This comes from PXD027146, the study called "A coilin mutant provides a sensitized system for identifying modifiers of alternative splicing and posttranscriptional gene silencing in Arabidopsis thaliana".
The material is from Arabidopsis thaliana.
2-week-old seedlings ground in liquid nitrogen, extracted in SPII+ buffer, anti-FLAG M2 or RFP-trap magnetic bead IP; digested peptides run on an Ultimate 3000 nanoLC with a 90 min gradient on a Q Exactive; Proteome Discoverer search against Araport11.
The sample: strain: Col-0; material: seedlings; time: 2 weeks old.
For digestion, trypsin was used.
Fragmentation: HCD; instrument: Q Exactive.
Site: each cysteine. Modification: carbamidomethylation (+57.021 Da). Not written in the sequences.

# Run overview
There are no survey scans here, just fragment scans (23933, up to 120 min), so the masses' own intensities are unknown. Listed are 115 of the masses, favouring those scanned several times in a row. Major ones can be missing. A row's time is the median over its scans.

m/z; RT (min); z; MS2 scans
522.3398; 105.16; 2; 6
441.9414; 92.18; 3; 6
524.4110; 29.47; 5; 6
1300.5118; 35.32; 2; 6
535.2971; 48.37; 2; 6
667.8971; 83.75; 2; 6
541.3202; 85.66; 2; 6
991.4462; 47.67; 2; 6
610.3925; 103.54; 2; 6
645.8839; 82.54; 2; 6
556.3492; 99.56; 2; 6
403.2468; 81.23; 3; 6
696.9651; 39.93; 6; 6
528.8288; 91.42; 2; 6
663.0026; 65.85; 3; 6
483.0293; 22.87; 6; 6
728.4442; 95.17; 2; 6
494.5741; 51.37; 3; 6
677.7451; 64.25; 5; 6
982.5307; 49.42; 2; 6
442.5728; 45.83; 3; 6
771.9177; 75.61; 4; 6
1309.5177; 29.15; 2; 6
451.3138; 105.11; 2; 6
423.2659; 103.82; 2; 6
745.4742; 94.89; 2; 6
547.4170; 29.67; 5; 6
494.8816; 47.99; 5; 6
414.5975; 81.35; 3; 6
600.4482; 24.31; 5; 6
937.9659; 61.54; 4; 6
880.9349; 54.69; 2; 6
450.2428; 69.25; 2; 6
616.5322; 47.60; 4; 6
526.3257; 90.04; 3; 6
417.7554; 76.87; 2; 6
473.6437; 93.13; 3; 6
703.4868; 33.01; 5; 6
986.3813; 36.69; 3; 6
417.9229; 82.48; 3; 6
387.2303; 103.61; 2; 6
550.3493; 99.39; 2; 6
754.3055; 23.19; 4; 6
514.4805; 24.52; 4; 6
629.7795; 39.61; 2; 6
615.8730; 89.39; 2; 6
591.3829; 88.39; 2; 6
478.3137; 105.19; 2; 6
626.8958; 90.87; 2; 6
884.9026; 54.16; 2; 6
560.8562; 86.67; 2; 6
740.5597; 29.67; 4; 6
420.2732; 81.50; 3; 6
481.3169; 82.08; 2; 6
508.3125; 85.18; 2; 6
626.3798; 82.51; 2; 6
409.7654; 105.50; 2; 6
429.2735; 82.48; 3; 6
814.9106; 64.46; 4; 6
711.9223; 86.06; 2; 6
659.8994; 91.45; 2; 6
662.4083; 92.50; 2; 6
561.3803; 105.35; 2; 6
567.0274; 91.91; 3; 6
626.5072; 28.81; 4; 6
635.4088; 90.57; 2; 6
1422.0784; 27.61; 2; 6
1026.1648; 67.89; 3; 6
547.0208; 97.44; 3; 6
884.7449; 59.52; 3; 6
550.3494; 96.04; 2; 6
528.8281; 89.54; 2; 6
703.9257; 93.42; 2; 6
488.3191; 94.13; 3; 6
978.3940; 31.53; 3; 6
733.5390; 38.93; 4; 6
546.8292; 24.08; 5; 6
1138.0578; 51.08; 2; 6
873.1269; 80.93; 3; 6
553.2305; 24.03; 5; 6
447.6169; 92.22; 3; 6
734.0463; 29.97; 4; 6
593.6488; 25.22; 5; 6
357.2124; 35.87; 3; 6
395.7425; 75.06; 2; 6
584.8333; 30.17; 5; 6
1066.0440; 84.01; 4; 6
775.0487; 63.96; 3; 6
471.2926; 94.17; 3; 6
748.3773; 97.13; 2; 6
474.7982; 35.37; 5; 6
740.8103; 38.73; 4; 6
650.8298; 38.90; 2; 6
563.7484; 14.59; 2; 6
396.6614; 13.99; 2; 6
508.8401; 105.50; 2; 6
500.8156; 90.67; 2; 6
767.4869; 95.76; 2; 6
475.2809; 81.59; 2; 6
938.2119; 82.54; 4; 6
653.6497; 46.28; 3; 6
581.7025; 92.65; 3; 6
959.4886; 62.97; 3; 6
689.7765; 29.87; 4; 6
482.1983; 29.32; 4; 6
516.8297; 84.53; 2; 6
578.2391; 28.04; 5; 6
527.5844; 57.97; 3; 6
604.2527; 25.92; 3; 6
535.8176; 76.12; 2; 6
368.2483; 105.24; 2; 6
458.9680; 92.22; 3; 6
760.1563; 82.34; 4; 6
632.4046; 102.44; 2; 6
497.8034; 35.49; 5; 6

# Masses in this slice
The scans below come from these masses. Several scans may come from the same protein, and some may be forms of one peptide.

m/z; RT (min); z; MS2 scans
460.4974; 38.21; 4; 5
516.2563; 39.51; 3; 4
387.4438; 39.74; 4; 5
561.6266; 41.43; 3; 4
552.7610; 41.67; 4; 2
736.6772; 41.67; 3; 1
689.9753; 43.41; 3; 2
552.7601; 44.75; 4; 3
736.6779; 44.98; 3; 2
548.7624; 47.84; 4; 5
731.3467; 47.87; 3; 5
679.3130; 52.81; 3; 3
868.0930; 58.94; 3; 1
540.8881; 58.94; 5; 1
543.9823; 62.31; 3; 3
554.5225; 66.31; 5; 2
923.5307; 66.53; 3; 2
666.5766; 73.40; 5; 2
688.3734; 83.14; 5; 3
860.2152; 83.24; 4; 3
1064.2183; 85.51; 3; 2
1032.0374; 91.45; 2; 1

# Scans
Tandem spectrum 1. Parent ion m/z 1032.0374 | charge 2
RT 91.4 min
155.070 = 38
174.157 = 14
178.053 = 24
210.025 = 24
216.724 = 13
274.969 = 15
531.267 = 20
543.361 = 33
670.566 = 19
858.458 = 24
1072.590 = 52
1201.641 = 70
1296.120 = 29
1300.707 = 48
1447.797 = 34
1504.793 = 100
ID: LDGSSVGFVETLEADLAALR - 90%
Source protein: Probable 2,3-bisphosphoglycerate-independent phosphoglycerate mutase 2 (PGM2, Q9M9K1)
Annotated peaks:
543.361,y5
858.458,y8
1072.590,y10
1201.641,y11
1300.707,y12
1504.793,y14

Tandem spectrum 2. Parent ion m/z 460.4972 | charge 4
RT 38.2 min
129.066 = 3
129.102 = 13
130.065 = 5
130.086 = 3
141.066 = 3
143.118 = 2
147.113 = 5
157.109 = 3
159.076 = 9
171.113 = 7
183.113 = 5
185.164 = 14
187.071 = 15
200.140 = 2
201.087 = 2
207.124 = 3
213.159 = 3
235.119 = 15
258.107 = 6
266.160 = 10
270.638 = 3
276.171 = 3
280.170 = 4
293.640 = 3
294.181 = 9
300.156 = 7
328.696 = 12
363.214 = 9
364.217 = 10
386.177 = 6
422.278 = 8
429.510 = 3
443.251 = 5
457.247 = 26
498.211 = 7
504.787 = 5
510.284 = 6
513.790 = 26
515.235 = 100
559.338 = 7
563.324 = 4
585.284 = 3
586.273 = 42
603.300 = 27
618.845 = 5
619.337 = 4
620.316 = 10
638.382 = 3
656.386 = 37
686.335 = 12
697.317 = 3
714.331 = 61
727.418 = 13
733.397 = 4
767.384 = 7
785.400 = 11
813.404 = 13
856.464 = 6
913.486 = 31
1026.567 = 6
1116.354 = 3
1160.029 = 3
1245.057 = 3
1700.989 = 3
ID: RGWDAQVLGEAPHKFK - 99%
Source protein: Probable 2,3-bisphosphoglycerate-independent phosphoglycerate mutase 2 (PGM2, Q9M9K1) (or a close relative)
Annotated peaks:
129.102,y1-H2O
130.086,y1-NH3
143.118,int. LG-CO
147.113,y1
159.076,int. DA-CO
171.113,int. LG
185.164,int. VL-CO
187.071,int. DA
201.087,int. EA
207.124,int. PH-CO
213.159,int. VL
235.119,int. PH
258.107,int. GEA
266.160,int. HK
276.171,y2-H2O
280.170,y4(2+)
293.640,b5(2+)
294.181,y2
300.156,int. LGE
328.696,y5(2+)
363.214,int. PHK
364.217,y6(2+)
422.278,y3
457.247,y8(2+)
498.211,b4-NH3
504.787,y9-H2O(2+)
510.284,int. PHKF
513.790,y9(2+)
515.235,b4
559.338,y4
563.324,y10(2+)
586.273,b5
618.845,y11-NH3(2+)
656.386,y5
686.335,a6
714.331,b6
727.418,y6
785.400,a7
813.404,b7
856.464,y7
913.486,y8
1026.567,y9

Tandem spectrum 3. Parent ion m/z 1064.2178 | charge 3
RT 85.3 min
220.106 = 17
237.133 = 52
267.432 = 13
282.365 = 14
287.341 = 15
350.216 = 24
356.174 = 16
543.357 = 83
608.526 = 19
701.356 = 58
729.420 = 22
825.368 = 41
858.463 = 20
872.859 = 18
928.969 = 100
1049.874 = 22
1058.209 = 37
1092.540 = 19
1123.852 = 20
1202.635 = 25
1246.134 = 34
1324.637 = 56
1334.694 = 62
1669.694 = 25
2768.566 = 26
ID: VHILTDGRDVLDGSSVGFVETLEADLAALR plus a sodium ion in place of a proton (+21.982 Da), site not determined - 40%
Source protein: Probable 2,3-bisphosphoglycerate-independent phosphoglycerate mutase 2 (PGM2, Q9M9K1), if the peptide is right
Annotated peaks:
237.133,b2
350.216,b3
543.357,y5
729.420,y7
858.463,y8
928.969,y18(2+)
1058.209,precursor-H2O(3+)
1092.540,y21(2+)
1202.635,b11-NH3
1324.637,b25(2+)
1334.694,b12

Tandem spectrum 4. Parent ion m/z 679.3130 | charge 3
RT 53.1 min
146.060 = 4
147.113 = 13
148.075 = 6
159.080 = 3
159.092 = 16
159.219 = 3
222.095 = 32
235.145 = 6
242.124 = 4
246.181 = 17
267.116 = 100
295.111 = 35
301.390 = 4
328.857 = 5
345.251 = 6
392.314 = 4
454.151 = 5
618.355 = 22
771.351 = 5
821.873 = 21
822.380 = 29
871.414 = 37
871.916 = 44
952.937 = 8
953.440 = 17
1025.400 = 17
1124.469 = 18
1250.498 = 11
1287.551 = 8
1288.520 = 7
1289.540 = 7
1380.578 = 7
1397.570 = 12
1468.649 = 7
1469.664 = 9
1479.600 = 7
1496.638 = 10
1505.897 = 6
ID: MYVTMDRYENDWSVVK - 99%
Source protein: Probable 2,3-bisphosphoglycerate-independent phosphoglycerate mutase 2 (PGM2, Q9M9K1)
Annotated peaks:
147.113,y1
159.092,W immonium
246.181,y2
267.116,a2
295.111,b2
345.251,y3
618.355,y5
771.351,y12(2+)
821.873,y13(2+)
822.380,y13(2+) 13C
871.414,y14(2+)
871.916,y14(2+) 13C
952.937,y15(2+)
953.440,y15(2+) 13C

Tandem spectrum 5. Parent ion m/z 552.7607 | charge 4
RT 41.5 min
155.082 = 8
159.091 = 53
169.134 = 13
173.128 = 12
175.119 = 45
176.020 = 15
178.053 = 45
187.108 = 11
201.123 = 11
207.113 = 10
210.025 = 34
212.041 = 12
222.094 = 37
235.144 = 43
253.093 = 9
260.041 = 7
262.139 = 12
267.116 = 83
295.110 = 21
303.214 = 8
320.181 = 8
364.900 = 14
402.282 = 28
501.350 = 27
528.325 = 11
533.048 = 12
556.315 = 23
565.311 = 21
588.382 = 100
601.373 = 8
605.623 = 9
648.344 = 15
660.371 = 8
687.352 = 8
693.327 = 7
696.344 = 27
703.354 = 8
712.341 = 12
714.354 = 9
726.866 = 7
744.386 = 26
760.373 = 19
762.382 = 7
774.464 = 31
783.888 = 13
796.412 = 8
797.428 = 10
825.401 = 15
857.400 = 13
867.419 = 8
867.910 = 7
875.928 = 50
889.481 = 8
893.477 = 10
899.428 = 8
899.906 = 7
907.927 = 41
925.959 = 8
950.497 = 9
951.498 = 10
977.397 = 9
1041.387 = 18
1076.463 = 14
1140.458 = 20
Against scan 4, the neutral mass is about 172.10 Da heavier. Recurring here: that scan's b2. Moved by the same mass, divided by the ion's charge: scan 4's y12(2+) to 857.400 (y13(2+) here), y13(2+) to 907.927 (y14(2+) here).
ID: MYVTM[Oxidation]DRYENDWSVVKR - 99%
Source protein: Probable 2,3-bisphosphoglycerate-independent phosphoglycerate mutase 2 (PGM2, Q9M9K1)
Annotated peaks:
159.091,W immonium
173.128,int. VT-CO
175.119,y1
187.108,int. SV
201.123,int. VT
267.116,a2
295.110,b2
303.214,y2
402.282,y3
501.350,y4
588.382,y5
605.623,y14(3+)
774.464,y6
783.888,y12(2+)
825.401,y13-CH4SO(2+)
857.400,y13(2+)
875.928,y14-CH4SO(2+)
889.481,y7
899.428,y14-NH3(2+)
907.927,y14(2+)
1076.463,b8

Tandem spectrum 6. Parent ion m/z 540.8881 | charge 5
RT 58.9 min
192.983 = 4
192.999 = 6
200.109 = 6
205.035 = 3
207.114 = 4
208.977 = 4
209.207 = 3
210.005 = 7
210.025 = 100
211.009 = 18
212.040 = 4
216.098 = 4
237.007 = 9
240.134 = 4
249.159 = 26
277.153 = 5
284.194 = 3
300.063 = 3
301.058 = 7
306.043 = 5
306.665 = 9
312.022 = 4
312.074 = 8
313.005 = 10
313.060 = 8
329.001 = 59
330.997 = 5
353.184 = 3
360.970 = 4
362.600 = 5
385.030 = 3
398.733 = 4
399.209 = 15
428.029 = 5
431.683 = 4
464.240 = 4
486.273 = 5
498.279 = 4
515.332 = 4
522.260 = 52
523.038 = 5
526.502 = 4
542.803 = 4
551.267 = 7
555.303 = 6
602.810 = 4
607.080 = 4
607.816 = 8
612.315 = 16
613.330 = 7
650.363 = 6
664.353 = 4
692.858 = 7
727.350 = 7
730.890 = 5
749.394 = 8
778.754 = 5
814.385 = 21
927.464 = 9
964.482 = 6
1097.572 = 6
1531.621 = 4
ID: YISQSFEKGTVHLIGLLSDGGVHSR - 90%
Source protein: Probable 2,3-bisphosphoglycerate-independent phosphoglycerate mutase 2 (PGM2, Q9M9K1)
Annotated peaks:
200.109,y3(2+)
249.159,a2
277.153,b2
306.665,y6(2+)
399.209,y3
464.240,y9(2+)
498.279,y4
555.303,y5
612.315,y6
727.350,y7
730.890,y14(2+)
814.385,y8
927.464,y9
1097.572,y11

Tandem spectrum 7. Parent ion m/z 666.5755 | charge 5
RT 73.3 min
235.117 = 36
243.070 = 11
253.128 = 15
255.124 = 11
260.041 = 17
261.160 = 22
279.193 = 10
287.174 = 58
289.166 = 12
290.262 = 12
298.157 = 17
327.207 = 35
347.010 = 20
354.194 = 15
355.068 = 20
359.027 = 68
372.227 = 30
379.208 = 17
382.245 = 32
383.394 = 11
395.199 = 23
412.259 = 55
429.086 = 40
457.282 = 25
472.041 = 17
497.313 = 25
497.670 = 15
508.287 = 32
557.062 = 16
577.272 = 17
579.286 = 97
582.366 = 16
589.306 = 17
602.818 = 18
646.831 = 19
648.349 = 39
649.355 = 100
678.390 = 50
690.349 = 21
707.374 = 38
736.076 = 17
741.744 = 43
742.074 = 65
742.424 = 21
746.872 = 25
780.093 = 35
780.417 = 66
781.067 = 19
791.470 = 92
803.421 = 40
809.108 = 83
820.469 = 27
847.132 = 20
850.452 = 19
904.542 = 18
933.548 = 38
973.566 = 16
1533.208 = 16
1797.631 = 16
ID: GTVHLIGLLSDGGVHSRLDQVQLLLKGFAER - 90%
Source protein: Probable 2,3-bisphosphoglycerate-independent phosphoglycerate mutase 2 (PGM2, Q9M9K1)
Annotated peaks:
253.128,y4-NH3(2+)
354.194,y6(2+)
395.199,b4
508.287,b5
579.286,y5
678.390,b7
690.349,y6-NH3
707.374,y6
741.744,y20(3+)
742.074,y20(3+) 13C
780.093,y21(3+)
791.470,b8
809.108,y22(3+)
820.469,y7
850.452,b17(2+)
933.548,y8
973.566,b10-H2O

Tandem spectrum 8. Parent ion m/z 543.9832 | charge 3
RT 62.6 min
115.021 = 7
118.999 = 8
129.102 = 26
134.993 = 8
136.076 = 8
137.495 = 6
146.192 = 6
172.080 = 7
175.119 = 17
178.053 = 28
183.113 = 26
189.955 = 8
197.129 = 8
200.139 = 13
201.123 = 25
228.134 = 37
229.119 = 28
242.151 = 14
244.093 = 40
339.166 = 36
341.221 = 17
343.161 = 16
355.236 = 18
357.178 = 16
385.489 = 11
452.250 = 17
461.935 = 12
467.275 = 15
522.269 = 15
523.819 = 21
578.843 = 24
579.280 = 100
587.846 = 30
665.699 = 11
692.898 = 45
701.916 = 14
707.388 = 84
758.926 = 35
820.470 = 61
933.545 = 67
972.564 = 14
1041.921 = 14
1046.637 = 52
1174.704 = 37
Against scan 7, the neutral mass is about 1698.91 Da lighter. The peaks in common include that scan's y5, y6, y7 and y8.
ID: LDQVQLLLKGFAER - 99%
Source protein: Probable 2,3-bisphosphoglycerate-independent phosphoglycerate mutase 2 (PGM2, Q9M9K1)
Annotated peaks:
175.119,y1
200.139,int. QV-CO
201.123,a2
228.134,int. QV
229.119,b2
242.151,int. QL
244.093,int. DQ
339.166,b3-H2O
341.221,int. VQL
343.161,int. DQV
355.236,int. QLL
357.178,b3
467.275,y8(2+)
522.269,y4
523.819,y9(2+)
578.843,y10-H2O(2+)
579.280,y5
587.846,y10(2+)
692.898,y12-NH3(2+)
707.388,y6
758.926,y13(2+)
820.470,y7
933.545,y8
1046.637,y9
1174.704,y10

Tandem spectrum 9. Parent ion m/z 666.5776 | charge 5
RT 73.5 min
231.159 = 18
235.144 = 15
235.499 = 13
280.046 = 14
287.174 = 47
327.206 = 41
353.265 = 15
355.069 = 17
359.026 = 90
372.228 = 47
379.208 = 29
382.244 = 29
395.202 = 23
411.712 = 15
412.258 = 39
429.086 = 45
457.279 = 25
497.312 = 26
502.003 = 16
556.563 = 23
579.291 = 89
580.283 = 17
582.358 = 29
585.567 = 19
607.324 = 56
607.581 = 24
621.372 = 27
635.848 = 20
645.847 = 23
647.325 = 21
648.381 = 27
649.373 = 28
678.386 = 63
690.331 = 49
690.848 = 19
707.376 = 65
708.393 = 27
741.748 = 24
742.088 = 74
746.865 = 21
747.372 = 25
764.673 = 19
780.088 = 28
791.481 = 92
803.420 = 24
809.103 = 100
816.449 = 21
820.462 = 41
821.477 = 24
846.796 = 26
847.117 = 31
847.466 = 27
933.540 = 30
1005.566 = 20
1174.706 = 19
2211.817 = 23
The same precursor as scan 7 and at about the same time. Shared peaks include scan 7's b8, y5, y6, y7, y8, y20(3+), y21(3+) and y22(3+).
ID: GTVHLIGLLSDGGVHSRLDQVQLLLKGFAER - 90%
Source protein: Probable 2,3-bisphosphoglycerate-independent phosphoglycerate mutase 2 (PGM2, Q9M9K1)
Annotated peaks:
395.202,b4
579.291,y5
621.372,b6
678.386,b7
707.376,y6
741.748,y20(3+)
780.088,y21(3+)
791.481,b8
809.103,y22(3+)
820.462,y7
846.796,y23(3+)
933.540,y8
1005.566,y17(2+)
1174.706,y10

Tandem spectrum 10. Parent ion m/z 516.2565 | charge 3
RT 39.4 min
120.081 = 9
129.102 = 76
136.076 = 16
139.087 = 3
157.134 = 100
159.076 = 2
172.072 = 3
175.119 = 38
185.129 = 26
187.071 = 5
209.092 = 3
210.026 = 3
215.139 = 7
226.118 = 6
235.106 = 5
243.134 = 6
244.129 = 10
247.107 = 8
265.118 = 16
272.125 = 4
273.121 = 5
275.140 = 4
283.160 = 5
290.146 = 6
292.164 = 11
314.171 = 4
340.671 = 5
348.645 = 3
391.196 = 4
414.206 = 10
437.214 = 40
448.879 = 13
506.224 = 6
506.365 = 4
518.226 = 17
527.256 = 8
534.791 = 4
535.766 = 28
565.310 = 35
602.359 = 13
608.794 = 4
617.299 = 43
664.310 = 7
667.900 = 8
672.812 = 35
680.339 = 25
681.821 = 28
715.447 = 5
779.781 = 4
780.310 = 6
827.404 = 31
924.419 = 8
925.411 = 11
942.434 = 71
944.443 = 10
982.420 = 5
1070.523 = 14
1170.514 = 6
ID: ALEYKDFDKFDR - 99%
Source protein: Probable 2,3-bisphosphoglycerate-independent phosphoglycerate mutase 2 (PGM2, Q9M9K1)
Annotated peaks:
120.081,F immonium
136.076,Y immonium
157.134,a2
175.119,y1
185.129,b2
215.139,int. LE-CO
243.134,int. LE
244.129,int. KD
273.121,y2-NH3
283.160,y4(2+)
290.146,y2
292.164,int. YK
314.171,b3
340.671,y5(2+)
391.196,int. KDF
414.206,y6(2+)
437.214,y3
506.224,int. KDFD
527.256,y8-NH3(2+)
535.766,y8(2+)
565.310,y4
617.299,y9(2+)
672.812,y10-H2O(2+)
680.339,y5
681.821,y10(2+)
827.404,y6
924.419,y7-H2O
925.411,y7-NH3
942.434,y7
1070.523,y8

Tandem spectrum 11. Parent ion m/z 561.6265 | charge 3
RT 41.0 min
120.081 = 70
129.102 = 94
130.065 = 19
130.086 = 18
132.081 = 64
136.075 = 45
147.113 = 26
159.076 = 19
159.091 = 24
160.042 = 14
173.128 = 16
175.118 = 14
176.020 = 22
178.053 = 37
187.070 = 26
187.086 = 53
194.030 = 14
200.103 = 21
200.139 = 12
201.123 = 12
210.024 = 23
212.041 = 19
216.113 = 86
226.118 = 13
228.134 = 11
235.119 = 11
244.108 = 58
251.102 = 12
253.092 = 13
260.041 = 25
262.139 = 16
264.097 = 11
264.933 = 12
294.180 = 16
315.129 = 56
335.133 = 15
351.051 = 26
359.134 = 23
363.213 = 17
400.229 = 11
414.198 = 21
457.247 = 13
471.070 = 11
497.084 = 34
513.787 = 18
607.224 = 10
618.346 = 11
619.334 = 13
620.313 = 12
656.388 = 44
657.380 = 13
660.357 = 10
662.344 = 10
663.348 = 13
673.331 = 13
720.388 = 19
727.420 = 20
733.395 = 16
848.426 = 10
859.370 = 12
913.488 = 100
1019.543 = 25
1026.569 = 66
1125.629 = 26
Relative to scan 2, the neutral mass is about 156.10 Da lighter. The peaks in common include scan 2's y1, y2, y5, y6, y8, y8(2+), y9 and y9(2+). Shifted by that mass: scan 2's b4 to 359.134 (b3 here).
ID: GWDAQVLGEAPHKFK - 99%
Source protein: Probable 2,3-bisphosphoglycerate-independent phosphoglycerate mutase 2 (PGM2, Q9M9K1) (or a close relative)
Annotated peaks:
120.081,F immonium
129.102,y1-H2O
130.086,y1-NH3
147.113,y1
159.091,W immonium
216.113,a2
244.108,b2
294.180,y2
315.129,int. DAQ
359.134,b3
363.213,int. PHK
414.198,int. DAQV
457.247,y8(2+)
513.787,y9(2+)
618.346,y11-H2O(2+)
656.388,y5
720.388,y13(2+)
727.420,y6
913.488,y8
1026.569,y9
1125.629,y10

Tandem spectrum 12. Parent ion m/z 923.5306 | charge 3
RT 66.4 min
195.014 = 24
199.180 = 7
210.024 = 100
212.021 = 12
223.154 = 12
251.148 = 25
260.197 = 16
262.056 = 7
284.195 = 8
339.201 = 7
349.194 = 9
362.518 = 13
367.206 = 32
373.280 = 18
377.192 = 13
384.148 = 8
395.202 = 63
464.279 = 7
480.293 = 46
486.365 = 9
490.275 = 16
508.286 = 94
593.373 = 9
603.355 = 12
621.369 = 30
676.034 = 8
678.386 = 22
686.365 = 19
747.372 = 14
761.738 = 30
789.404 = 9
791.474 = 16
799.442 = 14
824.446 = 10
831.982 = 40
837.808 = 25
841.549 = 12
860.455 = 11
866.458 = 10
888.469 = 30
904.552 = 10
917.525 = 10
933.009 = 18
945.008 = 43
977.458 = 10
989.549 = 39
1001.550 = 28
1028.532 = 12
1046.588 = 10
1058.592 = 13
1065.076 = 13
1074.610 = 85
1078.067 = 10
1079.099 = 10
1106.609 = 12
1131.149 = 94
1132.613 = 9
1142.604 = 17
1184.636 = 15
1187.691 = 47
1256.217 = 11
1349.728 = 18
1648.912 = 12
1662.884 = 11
Relative to scan 7, the neutral mass is about 560.27 Da lighter. Shared peaks include that scan's b4, b5, b7 and b8. Moved by the same mass: that scan's y7 to 260.197 (y2 here), y8 to 373.280 (y3 here).
ID: GTVHLIGLLSDGGVHSRLDQVQLLLK - 99%
Source protein: Probable 2,3-bisphosphoglycerate-independent phosphoglycerate mutase 2 (PGM2, Q9M9K1)
Annotated peaks:
223.154,int. HL-CO
251.148,int. HL
260.197,y2
284.195,int. LIG
367.206,a4
373.280,y3
377.192,b4-H2O
395.202,b4
480.293,a5
486.365,y4
490.275,b5-H2O
508.286,b5
593.373,a6
603.355,b6-H2O
621.369,b6
678.386,b7
791.474,b8
831.982,y15(2+)
841.549,y7
904.552,b9
917.525,precursor-H2O(3+)
933.009,y17(2+)
989.549,y18(2+)
1028.532,b20(2+)
1074.610,y20(2+)
1078.067,b21(2+)
1106.609,b11
1131.149,y21(2+)
1187.691,y22(2+)
1256.217,y23(2+)

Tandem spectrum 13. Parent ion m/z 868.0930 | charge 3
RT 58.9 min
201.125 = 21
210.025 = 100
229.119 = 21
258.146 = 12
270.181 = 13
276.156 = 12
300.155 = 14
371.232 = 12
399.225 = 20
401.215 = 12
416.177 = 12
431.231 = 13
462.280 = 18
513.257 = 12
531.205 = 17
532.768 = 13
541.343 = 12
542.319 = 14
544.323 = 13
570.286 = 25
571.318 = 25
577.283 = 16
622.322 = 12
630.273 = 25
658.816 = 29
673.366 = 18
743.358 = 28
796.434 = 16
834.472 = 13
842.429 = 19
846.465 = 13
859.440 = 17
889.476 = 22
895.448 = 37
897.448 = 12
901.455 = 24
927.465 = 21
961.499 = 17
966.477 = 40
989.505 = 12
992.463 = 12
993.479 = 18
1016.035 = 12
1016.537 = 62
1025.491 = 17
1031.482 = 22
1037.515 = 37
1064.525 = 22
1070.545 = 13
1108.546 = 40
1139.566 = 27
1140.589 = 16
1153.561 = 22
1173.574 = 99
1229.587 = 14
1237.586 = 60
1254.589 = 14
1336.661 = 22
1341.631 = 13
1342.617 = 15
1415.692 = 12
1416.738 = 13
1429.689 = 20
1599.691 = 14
ID: TLRAEPGANDQYLPSFVIVDDN[Ammonia-loss]GK - 70%
Source protein: Probable 2,3-bisphosphoglycerate-independent phosphoglycerate mutase 2 (PGM2, Q9M9K1), if the peptide is right
Annotated peaks:
416.177,y4
431.231,int. PSFV
513.257,b10(2+)
531.205,y5
571.318,b5
577.283,b11(2+)
630.273,y6
658.816,b12(2+)
743.358,y7
796.434,b8
842.429,y8
989.505,y9
1025.491,b10
1153.561,b11
1173.574,y11
1429.689,b13

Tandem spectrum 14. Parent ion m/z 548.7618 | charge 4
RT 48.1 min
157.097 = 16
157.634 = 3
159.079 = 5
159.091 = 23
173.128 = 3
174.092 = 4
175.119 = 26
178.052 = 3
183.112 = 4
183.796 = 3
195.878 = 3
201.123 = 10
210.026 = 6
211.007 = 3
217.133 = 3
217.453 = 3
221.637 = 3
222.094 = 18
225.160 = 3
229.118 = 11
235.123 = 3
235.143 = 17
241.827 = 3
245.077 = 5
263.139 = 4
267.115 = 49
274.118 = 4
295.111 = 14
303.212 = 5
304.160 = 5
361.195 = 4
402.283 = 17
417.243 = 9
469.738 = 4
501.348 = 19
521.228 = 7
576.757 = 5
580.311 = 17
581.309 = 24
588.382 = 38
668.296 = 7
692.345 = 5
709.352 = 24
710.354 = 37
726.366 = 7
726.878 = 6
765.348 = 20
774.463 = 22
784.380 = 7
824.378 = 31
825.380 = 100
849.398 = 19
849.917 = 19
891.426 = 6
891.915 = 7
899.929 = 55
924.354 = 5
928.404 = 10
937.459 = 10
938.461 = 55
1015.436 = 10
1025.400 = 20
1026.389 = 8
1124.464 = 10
Compared with scan 5, this peptide measures about 16.00 Da lighter. The peaks in common include scan 5's b2, y1, y2, y3, y4, y5 and y6. Moved by the same mass, divided by the ion's charge: scan 5's y13(2+) to 849.398, y14(2+) to 899.929.
ID: MYVTMDRYENDWSVVKR - 99%
Source protein: Probable 2,3-bisphosphoglycerate-independent phosphoglycerate mutase 2 (PGM2, Q9M9K1)
Annotated peaks:
159.091,W immonium
175.119,y1
267.115,a2
295.111,b2
303.212,y2
402.283,y3
501.348,y4
588.382,y5
726.366,y11(2+)
774.463,y6
849.398,y13(2+)
891.426,y14-NH3(2+)
899.929,y14(2+)

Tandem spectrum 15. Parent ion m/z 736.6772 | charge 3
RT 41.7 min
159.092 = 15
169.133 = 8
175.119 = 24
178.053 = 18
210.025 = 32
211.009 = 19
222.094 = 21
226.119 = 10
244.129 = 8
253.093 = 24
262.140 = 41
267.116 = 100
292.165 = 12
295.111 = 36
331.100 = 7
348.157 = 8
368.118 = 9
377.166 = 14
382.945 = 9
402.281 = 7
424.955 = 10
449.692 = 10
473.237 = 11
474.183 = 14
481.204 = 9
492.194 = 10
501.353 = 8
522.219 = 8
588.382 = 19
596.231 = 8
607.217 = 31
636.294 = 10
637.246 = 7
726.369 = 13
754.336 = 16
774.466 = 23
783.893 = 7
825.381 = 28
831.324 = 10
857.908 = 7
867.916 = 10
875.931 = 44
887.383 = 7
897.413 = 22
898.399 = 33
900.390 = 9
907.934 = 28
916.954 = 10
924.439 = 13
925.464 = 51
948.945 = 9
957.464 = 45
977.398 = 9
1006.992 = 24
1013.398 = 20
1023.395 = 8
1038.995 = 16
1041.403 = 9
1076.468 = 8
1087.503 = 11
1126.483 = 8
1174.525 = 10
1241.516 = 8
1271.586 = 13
Same neutral mass as scan 5, at another charge and at about the same time. The peaks in common include that scan's b8, y1, y3, y4, y5, y6, y12(2+) and y14(2+).
ID: MYVTM[Oxidation]DRYENDWSVVKR - 99%
Source protein: Probable 2,3-bisphosphoglycerate-independent phosphoglycerate mutase 2 (PGM2, Q9M9K1)
Annotated peaks:
159.092,W immonium
175.119,y1
267.116,a2
295.111,b2
348.157,int. VTM[Oxidation]
402.281,y3
501.353,y4
588.382,y5
726.369,y11(2+)
774.466,y6
783.893,y12(2+)
875.931,y14-CH4SO(2+)
907.934,y14(2+)
925.464,y15-CH4SO(2+)
948.945,y15-NH3(2+)
957.464,y15(2+)
1006.992,y16-CH4SO(2+)
1038.995,y16(2+)
1076.468,b8
Likely co-fragmented peptide: TTPSYVAFTDSER (2+), giving y6 754.336, y7 825.381, y8 924.439, y9 1087.503, y11 1271.586

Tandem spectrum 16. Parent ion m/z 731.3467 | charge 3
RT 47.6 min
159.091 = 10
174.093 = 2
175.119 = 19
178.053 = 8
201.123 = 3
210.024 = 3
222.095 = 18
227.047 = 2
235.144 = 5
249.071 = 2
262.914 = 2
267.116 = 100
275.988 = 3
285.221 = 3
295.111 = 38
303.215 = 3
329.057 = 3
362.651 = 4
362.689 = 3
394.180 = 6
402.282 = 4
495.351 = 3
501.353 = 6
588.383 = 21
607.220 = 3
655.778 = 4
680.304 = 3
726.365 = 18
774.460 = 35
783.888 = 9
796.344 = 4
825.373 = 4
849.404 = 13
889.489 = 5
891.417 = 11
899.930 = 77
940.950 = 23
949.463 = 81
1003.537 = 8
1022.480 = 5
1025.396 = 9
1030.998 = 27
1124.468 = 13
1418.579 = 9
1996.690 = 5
Same neutral mass as scan 14, in a different charge state. The peaks in common include that scan's y2, y3, y4, y5, y6, y11(2+), y13(2+) and y14(2+).
ID: MYVTMDRYENDWSVVKR - 99%
Source protein: Probable 2,3-bisphosphoglycerate-independent phosphoglycerate mutase 2 (PGM2, Q9M9K1)
Annotated peaks:
159.091,W immonium
175.119,y1
201.123,int. VT
267.116,a2
295.111,b2
303.215,y2
394.180,b3
402.282,y3
501.353,y4
588.383,y5
726.365,y11(2+)
774.460,y6
783.888,y12(2+)
849.404,y13(2+)
889.489,y7
891.417,y14-NH3(2+)
899.930,y14(2+)
940.950,y15-NH3(2+)
949.463,y15(2+)
1003.537,y8
1022.480,y16-NH3(2+)
1030.998,y16(2+)
1418.579,b11

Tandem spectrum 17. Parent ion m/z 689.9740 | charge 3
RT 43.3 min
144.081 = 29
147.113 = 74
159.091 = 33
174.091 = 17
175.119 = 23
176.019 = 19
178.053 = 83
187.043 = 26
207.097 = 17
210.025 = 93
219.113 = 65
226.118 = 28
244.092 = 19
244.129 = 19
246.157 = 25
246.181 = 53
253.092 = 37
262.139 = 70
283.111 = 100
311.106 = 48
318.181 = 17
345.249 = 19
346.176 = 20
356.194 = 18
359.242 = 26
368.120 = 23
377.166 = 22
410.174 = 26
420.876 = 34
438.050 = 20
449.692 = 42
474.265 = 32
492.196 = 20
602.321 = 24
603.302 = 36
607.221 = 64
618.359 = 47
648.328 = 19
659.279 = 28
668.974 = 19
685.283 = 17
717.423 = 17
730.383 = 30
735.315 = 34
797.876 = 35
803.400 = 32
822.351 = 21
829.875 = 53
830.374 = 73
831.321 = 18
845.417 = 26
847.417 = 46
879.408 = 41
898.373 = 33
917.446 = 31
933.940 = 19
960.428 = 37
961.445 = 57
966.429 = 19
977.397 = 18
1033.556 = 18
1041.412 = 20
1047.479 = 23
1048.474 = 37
Against scan 4, the neutral mass is about 31.98 Da heavier. Recurring here: that scan's y1, y2, y3 and y5.
ID: M[Oxidation]YVTM[Oxidation]DRYENDWSVVK - 99%
Source protein: Probable 2,3-bisphosphoglycerate-independent phosphoglycerate mutase 2 (PGM2, Q9M9K1)
Annotated peaks:
147.113,y1
159.091,W immonium
246.181,y2
283.111,a2
311.106,b2
345.249,y3
346.176,b3-CH4SO
410.174,b3
618.359,y5
648.328,y10(2+)
797.876,y13-CH4SO(2+)
829.875,y13(2+)
830.374,y13(2+) 13C
847.417,y14-CH4SO(2+)
879.408,y14(2+)

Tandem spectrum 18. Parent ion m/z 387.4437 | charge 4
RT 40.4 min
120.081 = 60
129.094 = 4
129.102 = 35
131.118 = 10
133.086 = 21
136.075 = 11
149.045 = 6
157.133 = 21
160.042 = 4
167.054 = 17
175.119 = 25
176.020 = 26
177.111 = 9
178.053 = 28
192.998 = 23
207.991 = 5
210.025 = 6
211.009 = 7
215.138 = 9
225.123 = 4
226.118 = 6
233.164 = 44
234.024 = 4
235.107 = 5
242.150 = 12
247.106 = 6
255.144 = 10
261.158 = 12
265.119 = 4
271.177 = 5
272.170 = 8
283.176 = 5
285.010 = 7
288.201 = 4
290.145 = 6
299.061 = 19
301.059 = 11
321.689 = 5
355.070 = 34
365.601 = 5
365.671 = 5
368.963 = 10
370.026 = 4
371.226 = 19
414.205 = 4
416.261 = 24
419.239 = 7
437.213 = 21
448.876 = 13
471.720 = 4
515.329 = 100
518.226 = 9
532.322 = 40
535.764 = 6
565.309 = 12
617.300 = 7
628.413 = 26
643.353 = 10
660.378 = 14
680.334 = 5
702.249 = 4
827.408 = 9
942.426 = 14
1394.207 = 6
Same neutral mass as scan 10, in a different charge state. Recurring here: scan 10's y3, y4, y5, y6, y6(2+), y7, y8(2+) and y9(2+).
ID: ALEYKDFDKFDR - 99%
Source protein: Probable 2,3-bisphosphoglycerate-independent phosphoglycerate mutase 2 (PGM2, Q9M9K1)
Annotated peaks:
120.081,F immonium
136.075,Y immonium
157.133,a2
175.119,y1
290.145,y2
414.205,y6(2+)
437.213,y3
471.720,y7(2+)
535.764,y8(2+)
565.309,y4
617.300,y9(2+)
680.334,y5
827.408,y6
942.426,y7

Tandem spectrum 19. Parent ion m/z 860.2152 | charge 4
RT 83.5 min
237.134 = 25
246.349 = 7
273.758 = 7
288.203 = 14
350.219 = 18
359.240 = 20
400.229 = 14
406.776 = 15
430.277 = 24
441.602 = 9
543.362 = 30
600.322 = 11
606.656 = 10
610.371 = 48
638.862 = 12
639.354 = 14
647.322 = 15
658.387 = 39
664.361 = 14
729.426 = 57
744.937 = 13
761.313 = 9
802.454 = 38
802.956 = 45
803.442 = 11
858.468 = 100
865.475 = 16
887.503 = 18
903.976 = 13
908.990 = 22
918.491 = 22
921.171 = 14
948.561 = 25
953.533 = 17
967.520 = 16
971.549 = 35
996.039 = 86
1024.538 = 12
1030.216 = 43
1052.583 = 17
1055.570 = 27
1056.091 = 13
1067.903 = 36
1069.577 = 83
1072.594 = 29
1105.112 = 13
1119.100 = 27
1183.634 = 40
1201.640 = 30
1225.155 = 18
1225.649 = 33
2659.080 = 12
Relative to scan 1, this peptide measures about 1374.77 Da heavier. Shared peaks include that scan's y5, y8, y10 and y11.
ID: IRVHILTDGRDVLDGSSVGFVETLEADLAALR - 99%
Source protein: Probable 2,3-bisphosphoglycerate-independent phosphoglycerate mutase 2 (PGM2, Q9M9K1)
Annotated peaks:
237.134,int. VH
288.203,y2
350.219,int. VHI
359.240,y3
430.277,y4
543.362,y5
638.862,b11(2+)
658.387,y6
664.361,b19(3+)
729.426,y7
744.937,b13(2+)
802.454,b14(2+)
802.956,b14(2+) 13C
858.468,y8
865.475,b16-H2O(2+)
908.990,b17-H2O(2+)
948.561,b8
953.533,y9-H2O
967.520,b18(2+)
971.549,y9
996.039,b19(2+)
1055.570,y10-NH3
1069.577,b20(2+)
1072.594,y10
1119.100,b21(2+)
1183.634,b22(2+)
1201.640,y11
1225.155,b23-H2O(2+)
1225.649,b23-NH3(2+)

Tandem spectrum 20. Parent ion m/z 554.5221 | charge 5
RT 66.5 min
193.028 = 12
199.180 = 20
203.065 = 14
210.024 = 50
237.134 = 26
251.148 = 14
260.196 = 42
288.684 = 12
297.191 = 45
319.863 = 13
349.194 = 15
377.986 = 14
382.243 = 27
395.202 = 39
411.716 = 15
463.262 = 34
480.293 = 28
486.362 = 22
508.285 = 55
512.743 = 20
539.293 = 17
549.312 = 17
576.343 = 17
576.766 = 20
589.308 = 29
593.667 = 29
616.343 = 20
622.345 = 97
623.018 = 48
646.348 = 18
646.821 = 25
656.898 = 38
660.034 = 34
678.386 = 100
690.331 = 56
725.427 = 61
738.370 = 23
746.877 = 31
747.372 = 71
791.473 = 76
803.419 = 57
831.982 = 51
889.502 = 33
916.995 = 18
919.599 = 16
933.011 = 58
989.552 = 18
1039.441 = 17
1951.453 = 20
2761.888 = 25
The same neutral mass as scan 12, at another charge and at about the same time. Recurring here: scan 12's b5, b7, b8, y2, y4, y15(2+), y17(2+) and y18(2+).
ID: GTVHLIGLLSDGGVHSRLDQVQLLLK - 90%
Source protein: Probable 2,3-bisphosphoglycerate-independent phosphoglycerate mutase 2 (PGM2, Q9M9K1)
Annotated peaks:
203.065,int. SD
237.134,int. VH
251.148,int. HL
260.196,y2
395.202,b4
480.293,a5
486.362,y4
508.285,b5
622.345,y17(3+)
656.898,y11(2+)
660.034,y18(3+)
678.386,b7
725.427,y12(2+)
791.473,b8
831.982,y15(2+)
889.502,y16(2+)
933.011,y17(2+)
989.552,y18(2+)

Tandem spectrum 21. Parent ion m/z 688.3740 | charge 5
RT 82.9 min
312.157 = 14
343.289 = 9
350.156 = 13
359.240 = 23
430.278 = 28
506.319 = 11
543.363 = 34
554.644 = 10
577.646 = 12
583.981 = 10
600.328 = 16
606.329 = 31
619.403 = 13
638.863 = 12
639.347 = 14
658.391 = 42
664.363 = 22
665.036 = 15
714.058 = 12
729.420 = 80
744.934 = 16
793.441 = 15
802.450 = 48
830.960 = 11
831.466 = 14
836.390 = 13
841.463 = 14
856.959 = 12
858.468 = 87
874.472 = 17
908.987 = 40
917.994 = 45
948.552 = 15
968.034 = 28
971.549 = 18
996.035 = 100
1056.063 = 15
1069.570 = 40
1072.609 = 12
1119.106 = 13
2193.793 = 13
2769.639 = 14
Same neutral mass as scan 19, at another charge. Shared peaks include that scan's y3, y4, y5, y6, y7, y8, y9 and y10.
ID: IRVHILTDGRDVLDGSSVGFVETLEADLAALR - 99%
Source protein: Probable 2,3-bisphosphoglycerate-independent phosphoglycerate mutase 2 (PGM2, Q9M9K1)
Annotated peaks:
359.240,y3
430.278,y4
506.319,b4
543.363,y5
619.403,b5
638.863,b11(2+)
658.391,y6
664.363,b19(3+)
729.420,y7
744.934,b13(2+)
793.441,b14-H2O(2+)
802.450,b14(2+)
830.960,b15(2+)
831.466,b15(2+) 13C
858.468,y8
874.472,b16(2+)
908.987,b17-H2O(2+)
917.994,b17(2+)
948.552,b8
971.549,y9
996.035,b19(2+)
1069.570,b20(2+)
1072.609,y10
1119.106,b21(2+)

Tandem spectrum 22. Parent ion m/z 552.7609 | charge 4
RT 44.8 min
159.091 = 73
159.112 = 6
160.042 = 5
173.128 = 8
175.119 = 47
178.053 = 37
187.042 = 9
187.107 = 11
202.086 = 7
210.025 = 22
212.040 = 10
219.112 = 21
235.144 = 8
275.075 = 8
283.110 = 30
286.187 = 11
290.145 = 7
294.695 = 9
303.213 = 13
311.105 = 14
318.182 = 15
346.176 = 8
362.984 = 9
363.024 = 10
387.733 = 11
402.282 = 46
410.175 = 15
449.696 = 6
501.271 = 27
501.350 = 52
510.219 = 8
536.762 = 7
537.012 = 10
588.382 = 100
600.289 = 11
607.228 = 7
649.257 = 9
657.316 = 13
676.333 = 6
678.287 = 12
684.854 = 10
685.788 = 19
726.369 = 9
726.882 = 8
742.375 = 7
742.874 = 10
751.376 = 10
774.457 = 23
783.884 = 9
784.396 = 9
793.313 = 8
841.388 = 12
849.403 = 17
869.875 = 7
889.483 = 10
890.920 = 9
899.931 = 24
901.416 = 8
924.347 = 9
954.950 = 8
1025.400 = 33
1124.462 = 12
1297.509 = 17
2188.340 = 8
The same precursor as scan 5, but 3 min later. A modification may sit on another residue here, which would move the fragments between the two sites. Recurring here: that scan's y1, y2, y3, y4, y5, y6, y7 and y12(2+).
ID: M[Oxidation]YVTMDRYENDWSVVKR - 99%
Source protein: Probable 2,3-bisphosphoglycerate-independent phosphoglycerate mutase 2 (PGM2, Q9M9K1)
Annotated peaks:
159.091,W immonium
159.112,int. SV-CO
175.119,y1
187.107,int. SV
283.110,a2
286.187,y2-NH3
294.695,y5(2+)
303.213,y2
311.105,b2
346.176,b3-CH4SO
387.733,y6(2+)
402.282,y3
410.175,b3
501.350,y4
536.762,precursor-CH4SO(4+)
537.012,precursor-CH4SO(4+) 13C
588.382,y5
600.289,y14(3+)
726.369,y11(2+)
774.457,y6
783.884,y12(2+)
849.403,y13(2+)
889.483,y7
890.920,y14-H2O(2+)
899.931,y14(2+)

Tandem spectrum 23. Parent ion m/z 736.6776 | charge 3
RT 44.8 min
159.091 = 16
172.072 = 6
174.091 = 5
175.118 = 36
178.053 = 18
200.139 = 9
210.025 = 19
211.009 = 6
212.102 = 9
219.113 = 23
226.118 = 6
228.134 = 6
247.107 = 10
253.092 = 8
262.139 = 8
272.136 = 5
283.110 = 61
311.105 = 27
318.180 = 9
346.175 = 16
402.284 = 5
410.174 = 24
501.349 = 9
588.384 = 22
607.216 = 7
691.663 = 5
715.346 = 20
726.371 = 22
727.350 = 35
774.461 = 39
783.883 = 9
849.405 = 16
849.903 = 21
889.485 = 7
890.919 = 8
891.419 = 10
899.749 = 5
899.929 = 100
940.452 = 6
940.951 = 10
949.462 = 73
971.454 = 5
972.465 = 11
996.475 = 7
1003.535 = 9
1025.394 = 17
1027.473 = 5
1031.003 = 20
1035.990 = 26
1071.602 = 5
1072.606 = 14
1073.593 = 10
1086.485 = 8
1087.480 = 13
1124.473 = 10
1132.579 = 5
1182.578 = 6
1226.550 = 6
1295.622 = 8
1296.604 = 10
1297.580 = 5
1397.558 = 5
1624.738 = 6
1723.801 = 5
The same precursor as scan 15, but 3 min later. A modification may sit on another residue here, which would move the fragments between the two sites. Shared peaks include that scan's y1, y3, y4, y5, y6, y11(2+) and y12(2+).
ID: M[Oxidation]YVTMDRYENDWSVVKR - 99%
Source protein: Probable 2,3-bisphosphoglycerate-independent phosphoglycerate mutase 2 (PGM2, Q9M9K1)
Annotated peaks:
159.091,W immonium
175.118,y1
247.107,b2-CH4SO
272.136,int. DR
283.110,a2
311.105,b2
346.175,b3-CH4SO
402.284,y3
410.174,b3
501.349,y4
588.384,y5
715.346,precursor-CH4SO(3+)
726.371,y11(2+)
774.461,y6
783.883,y12(2+)
849.405,y13(2+)
849.903,y13(2+) 13C
889.485,y7
890.919,y14-H2O(2+)
891.419,y14-NH3(2+)
899.929,y14(2+)
940.452,y15-H2O(2+)
940.951,y15-NH3(2+)
949.462,y15(2+)
1003.535,y8
1031.003,y16(2+)
1132.579,y9

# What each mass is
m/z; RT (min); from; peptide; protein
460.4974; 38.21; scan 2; RGWDAQVLGEAPHKFK; PGM2 (or a close relative)
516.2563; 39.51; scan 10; ALEYKDFDKFDR; PGM2
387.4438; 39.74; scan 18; ALEYKDFDKFDR; PGM2
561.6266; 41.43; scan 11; GWDAQVLGEAPHKFK; PGM2 (or a close relative)
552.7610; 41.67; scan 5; MYVTM[Oxidation]DRYENDWSVVKR; PGM2
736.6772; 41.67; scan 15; MYVTM[Oxidation]DRYENDWSVVKR; PGM2
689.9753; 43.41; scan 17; M[Oxidation]YVTM[Oxidation]DRYENDWSVVK; PGM2
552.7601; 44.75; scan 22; M[Oxidation]YVTMDRYENDWSVVKR; PGM2
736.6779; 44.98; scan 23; M[Oxidation]YVTMDRYENDWSVVKR; PGM2
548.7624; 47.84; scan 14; MYVTMDRYENDWSVVKR; PGM2
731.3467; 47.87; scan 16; MYVTMDRYENDWSVVKR; PGM2
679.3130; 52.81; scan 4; MYVTMDRYENDWSVVK; PGM2
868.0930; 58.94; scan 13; TLRAEPGANDQYLPSFVIVDDN[Ammonia-loss]GK (uncertain); PGM2, if the peptide is right
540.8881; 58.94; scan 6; YISQSFEKGTVHLIGLLSDGGVHSR; PGM2
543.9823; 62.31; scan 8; LDQVQLLLKGFAER; PGM2
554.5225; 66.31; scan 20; GTVHLIGLLSDGGVHSRLDQVQLLLK; PGM2
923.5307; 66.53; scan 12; GTVHLIGLLSDGGVHSRLDQVQLLLK; PGM2
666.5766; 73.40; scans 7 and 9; GTVHLIGLLSDGGVHSRLDQVQLLLKGFAER; PGM2
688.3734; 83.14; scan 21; IRVHILTDGRDVLDGSSVGFVETLEADLAALR; PGM2
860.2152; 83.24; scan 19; IRVHILTDGRDVLDGSSVGFVETLEADLAALR; PGM2
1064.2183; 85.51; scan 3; VHILTDGRDVLDGSSVGFVETLEADLAALR + a sodium ion in place of a proton (+21.982 Da) (site open) (only a guess); PGM2, if the peptide is right
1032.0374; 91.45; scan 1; LDGSSVGFVETLEADLAALR; PGM2

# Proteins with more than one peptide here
- Scans 1, 2, 4, 5, 6, 7, 8, 9, 10, 11, 12, 14, 15, 16, 17, 18, 19, 20, 21, 22 and 23: 11 peptides of Probable 2,3-bisphosphoglycerate-independent phosphoglycerate mutase 2 (PGM2, Q9M9K1). These scans cover residues 119-157, 162-193, 208-239 and 297-308 of its 560 residues. 2 of the peptides could also come from a close relative. Scans 3 and 13 may belong here too.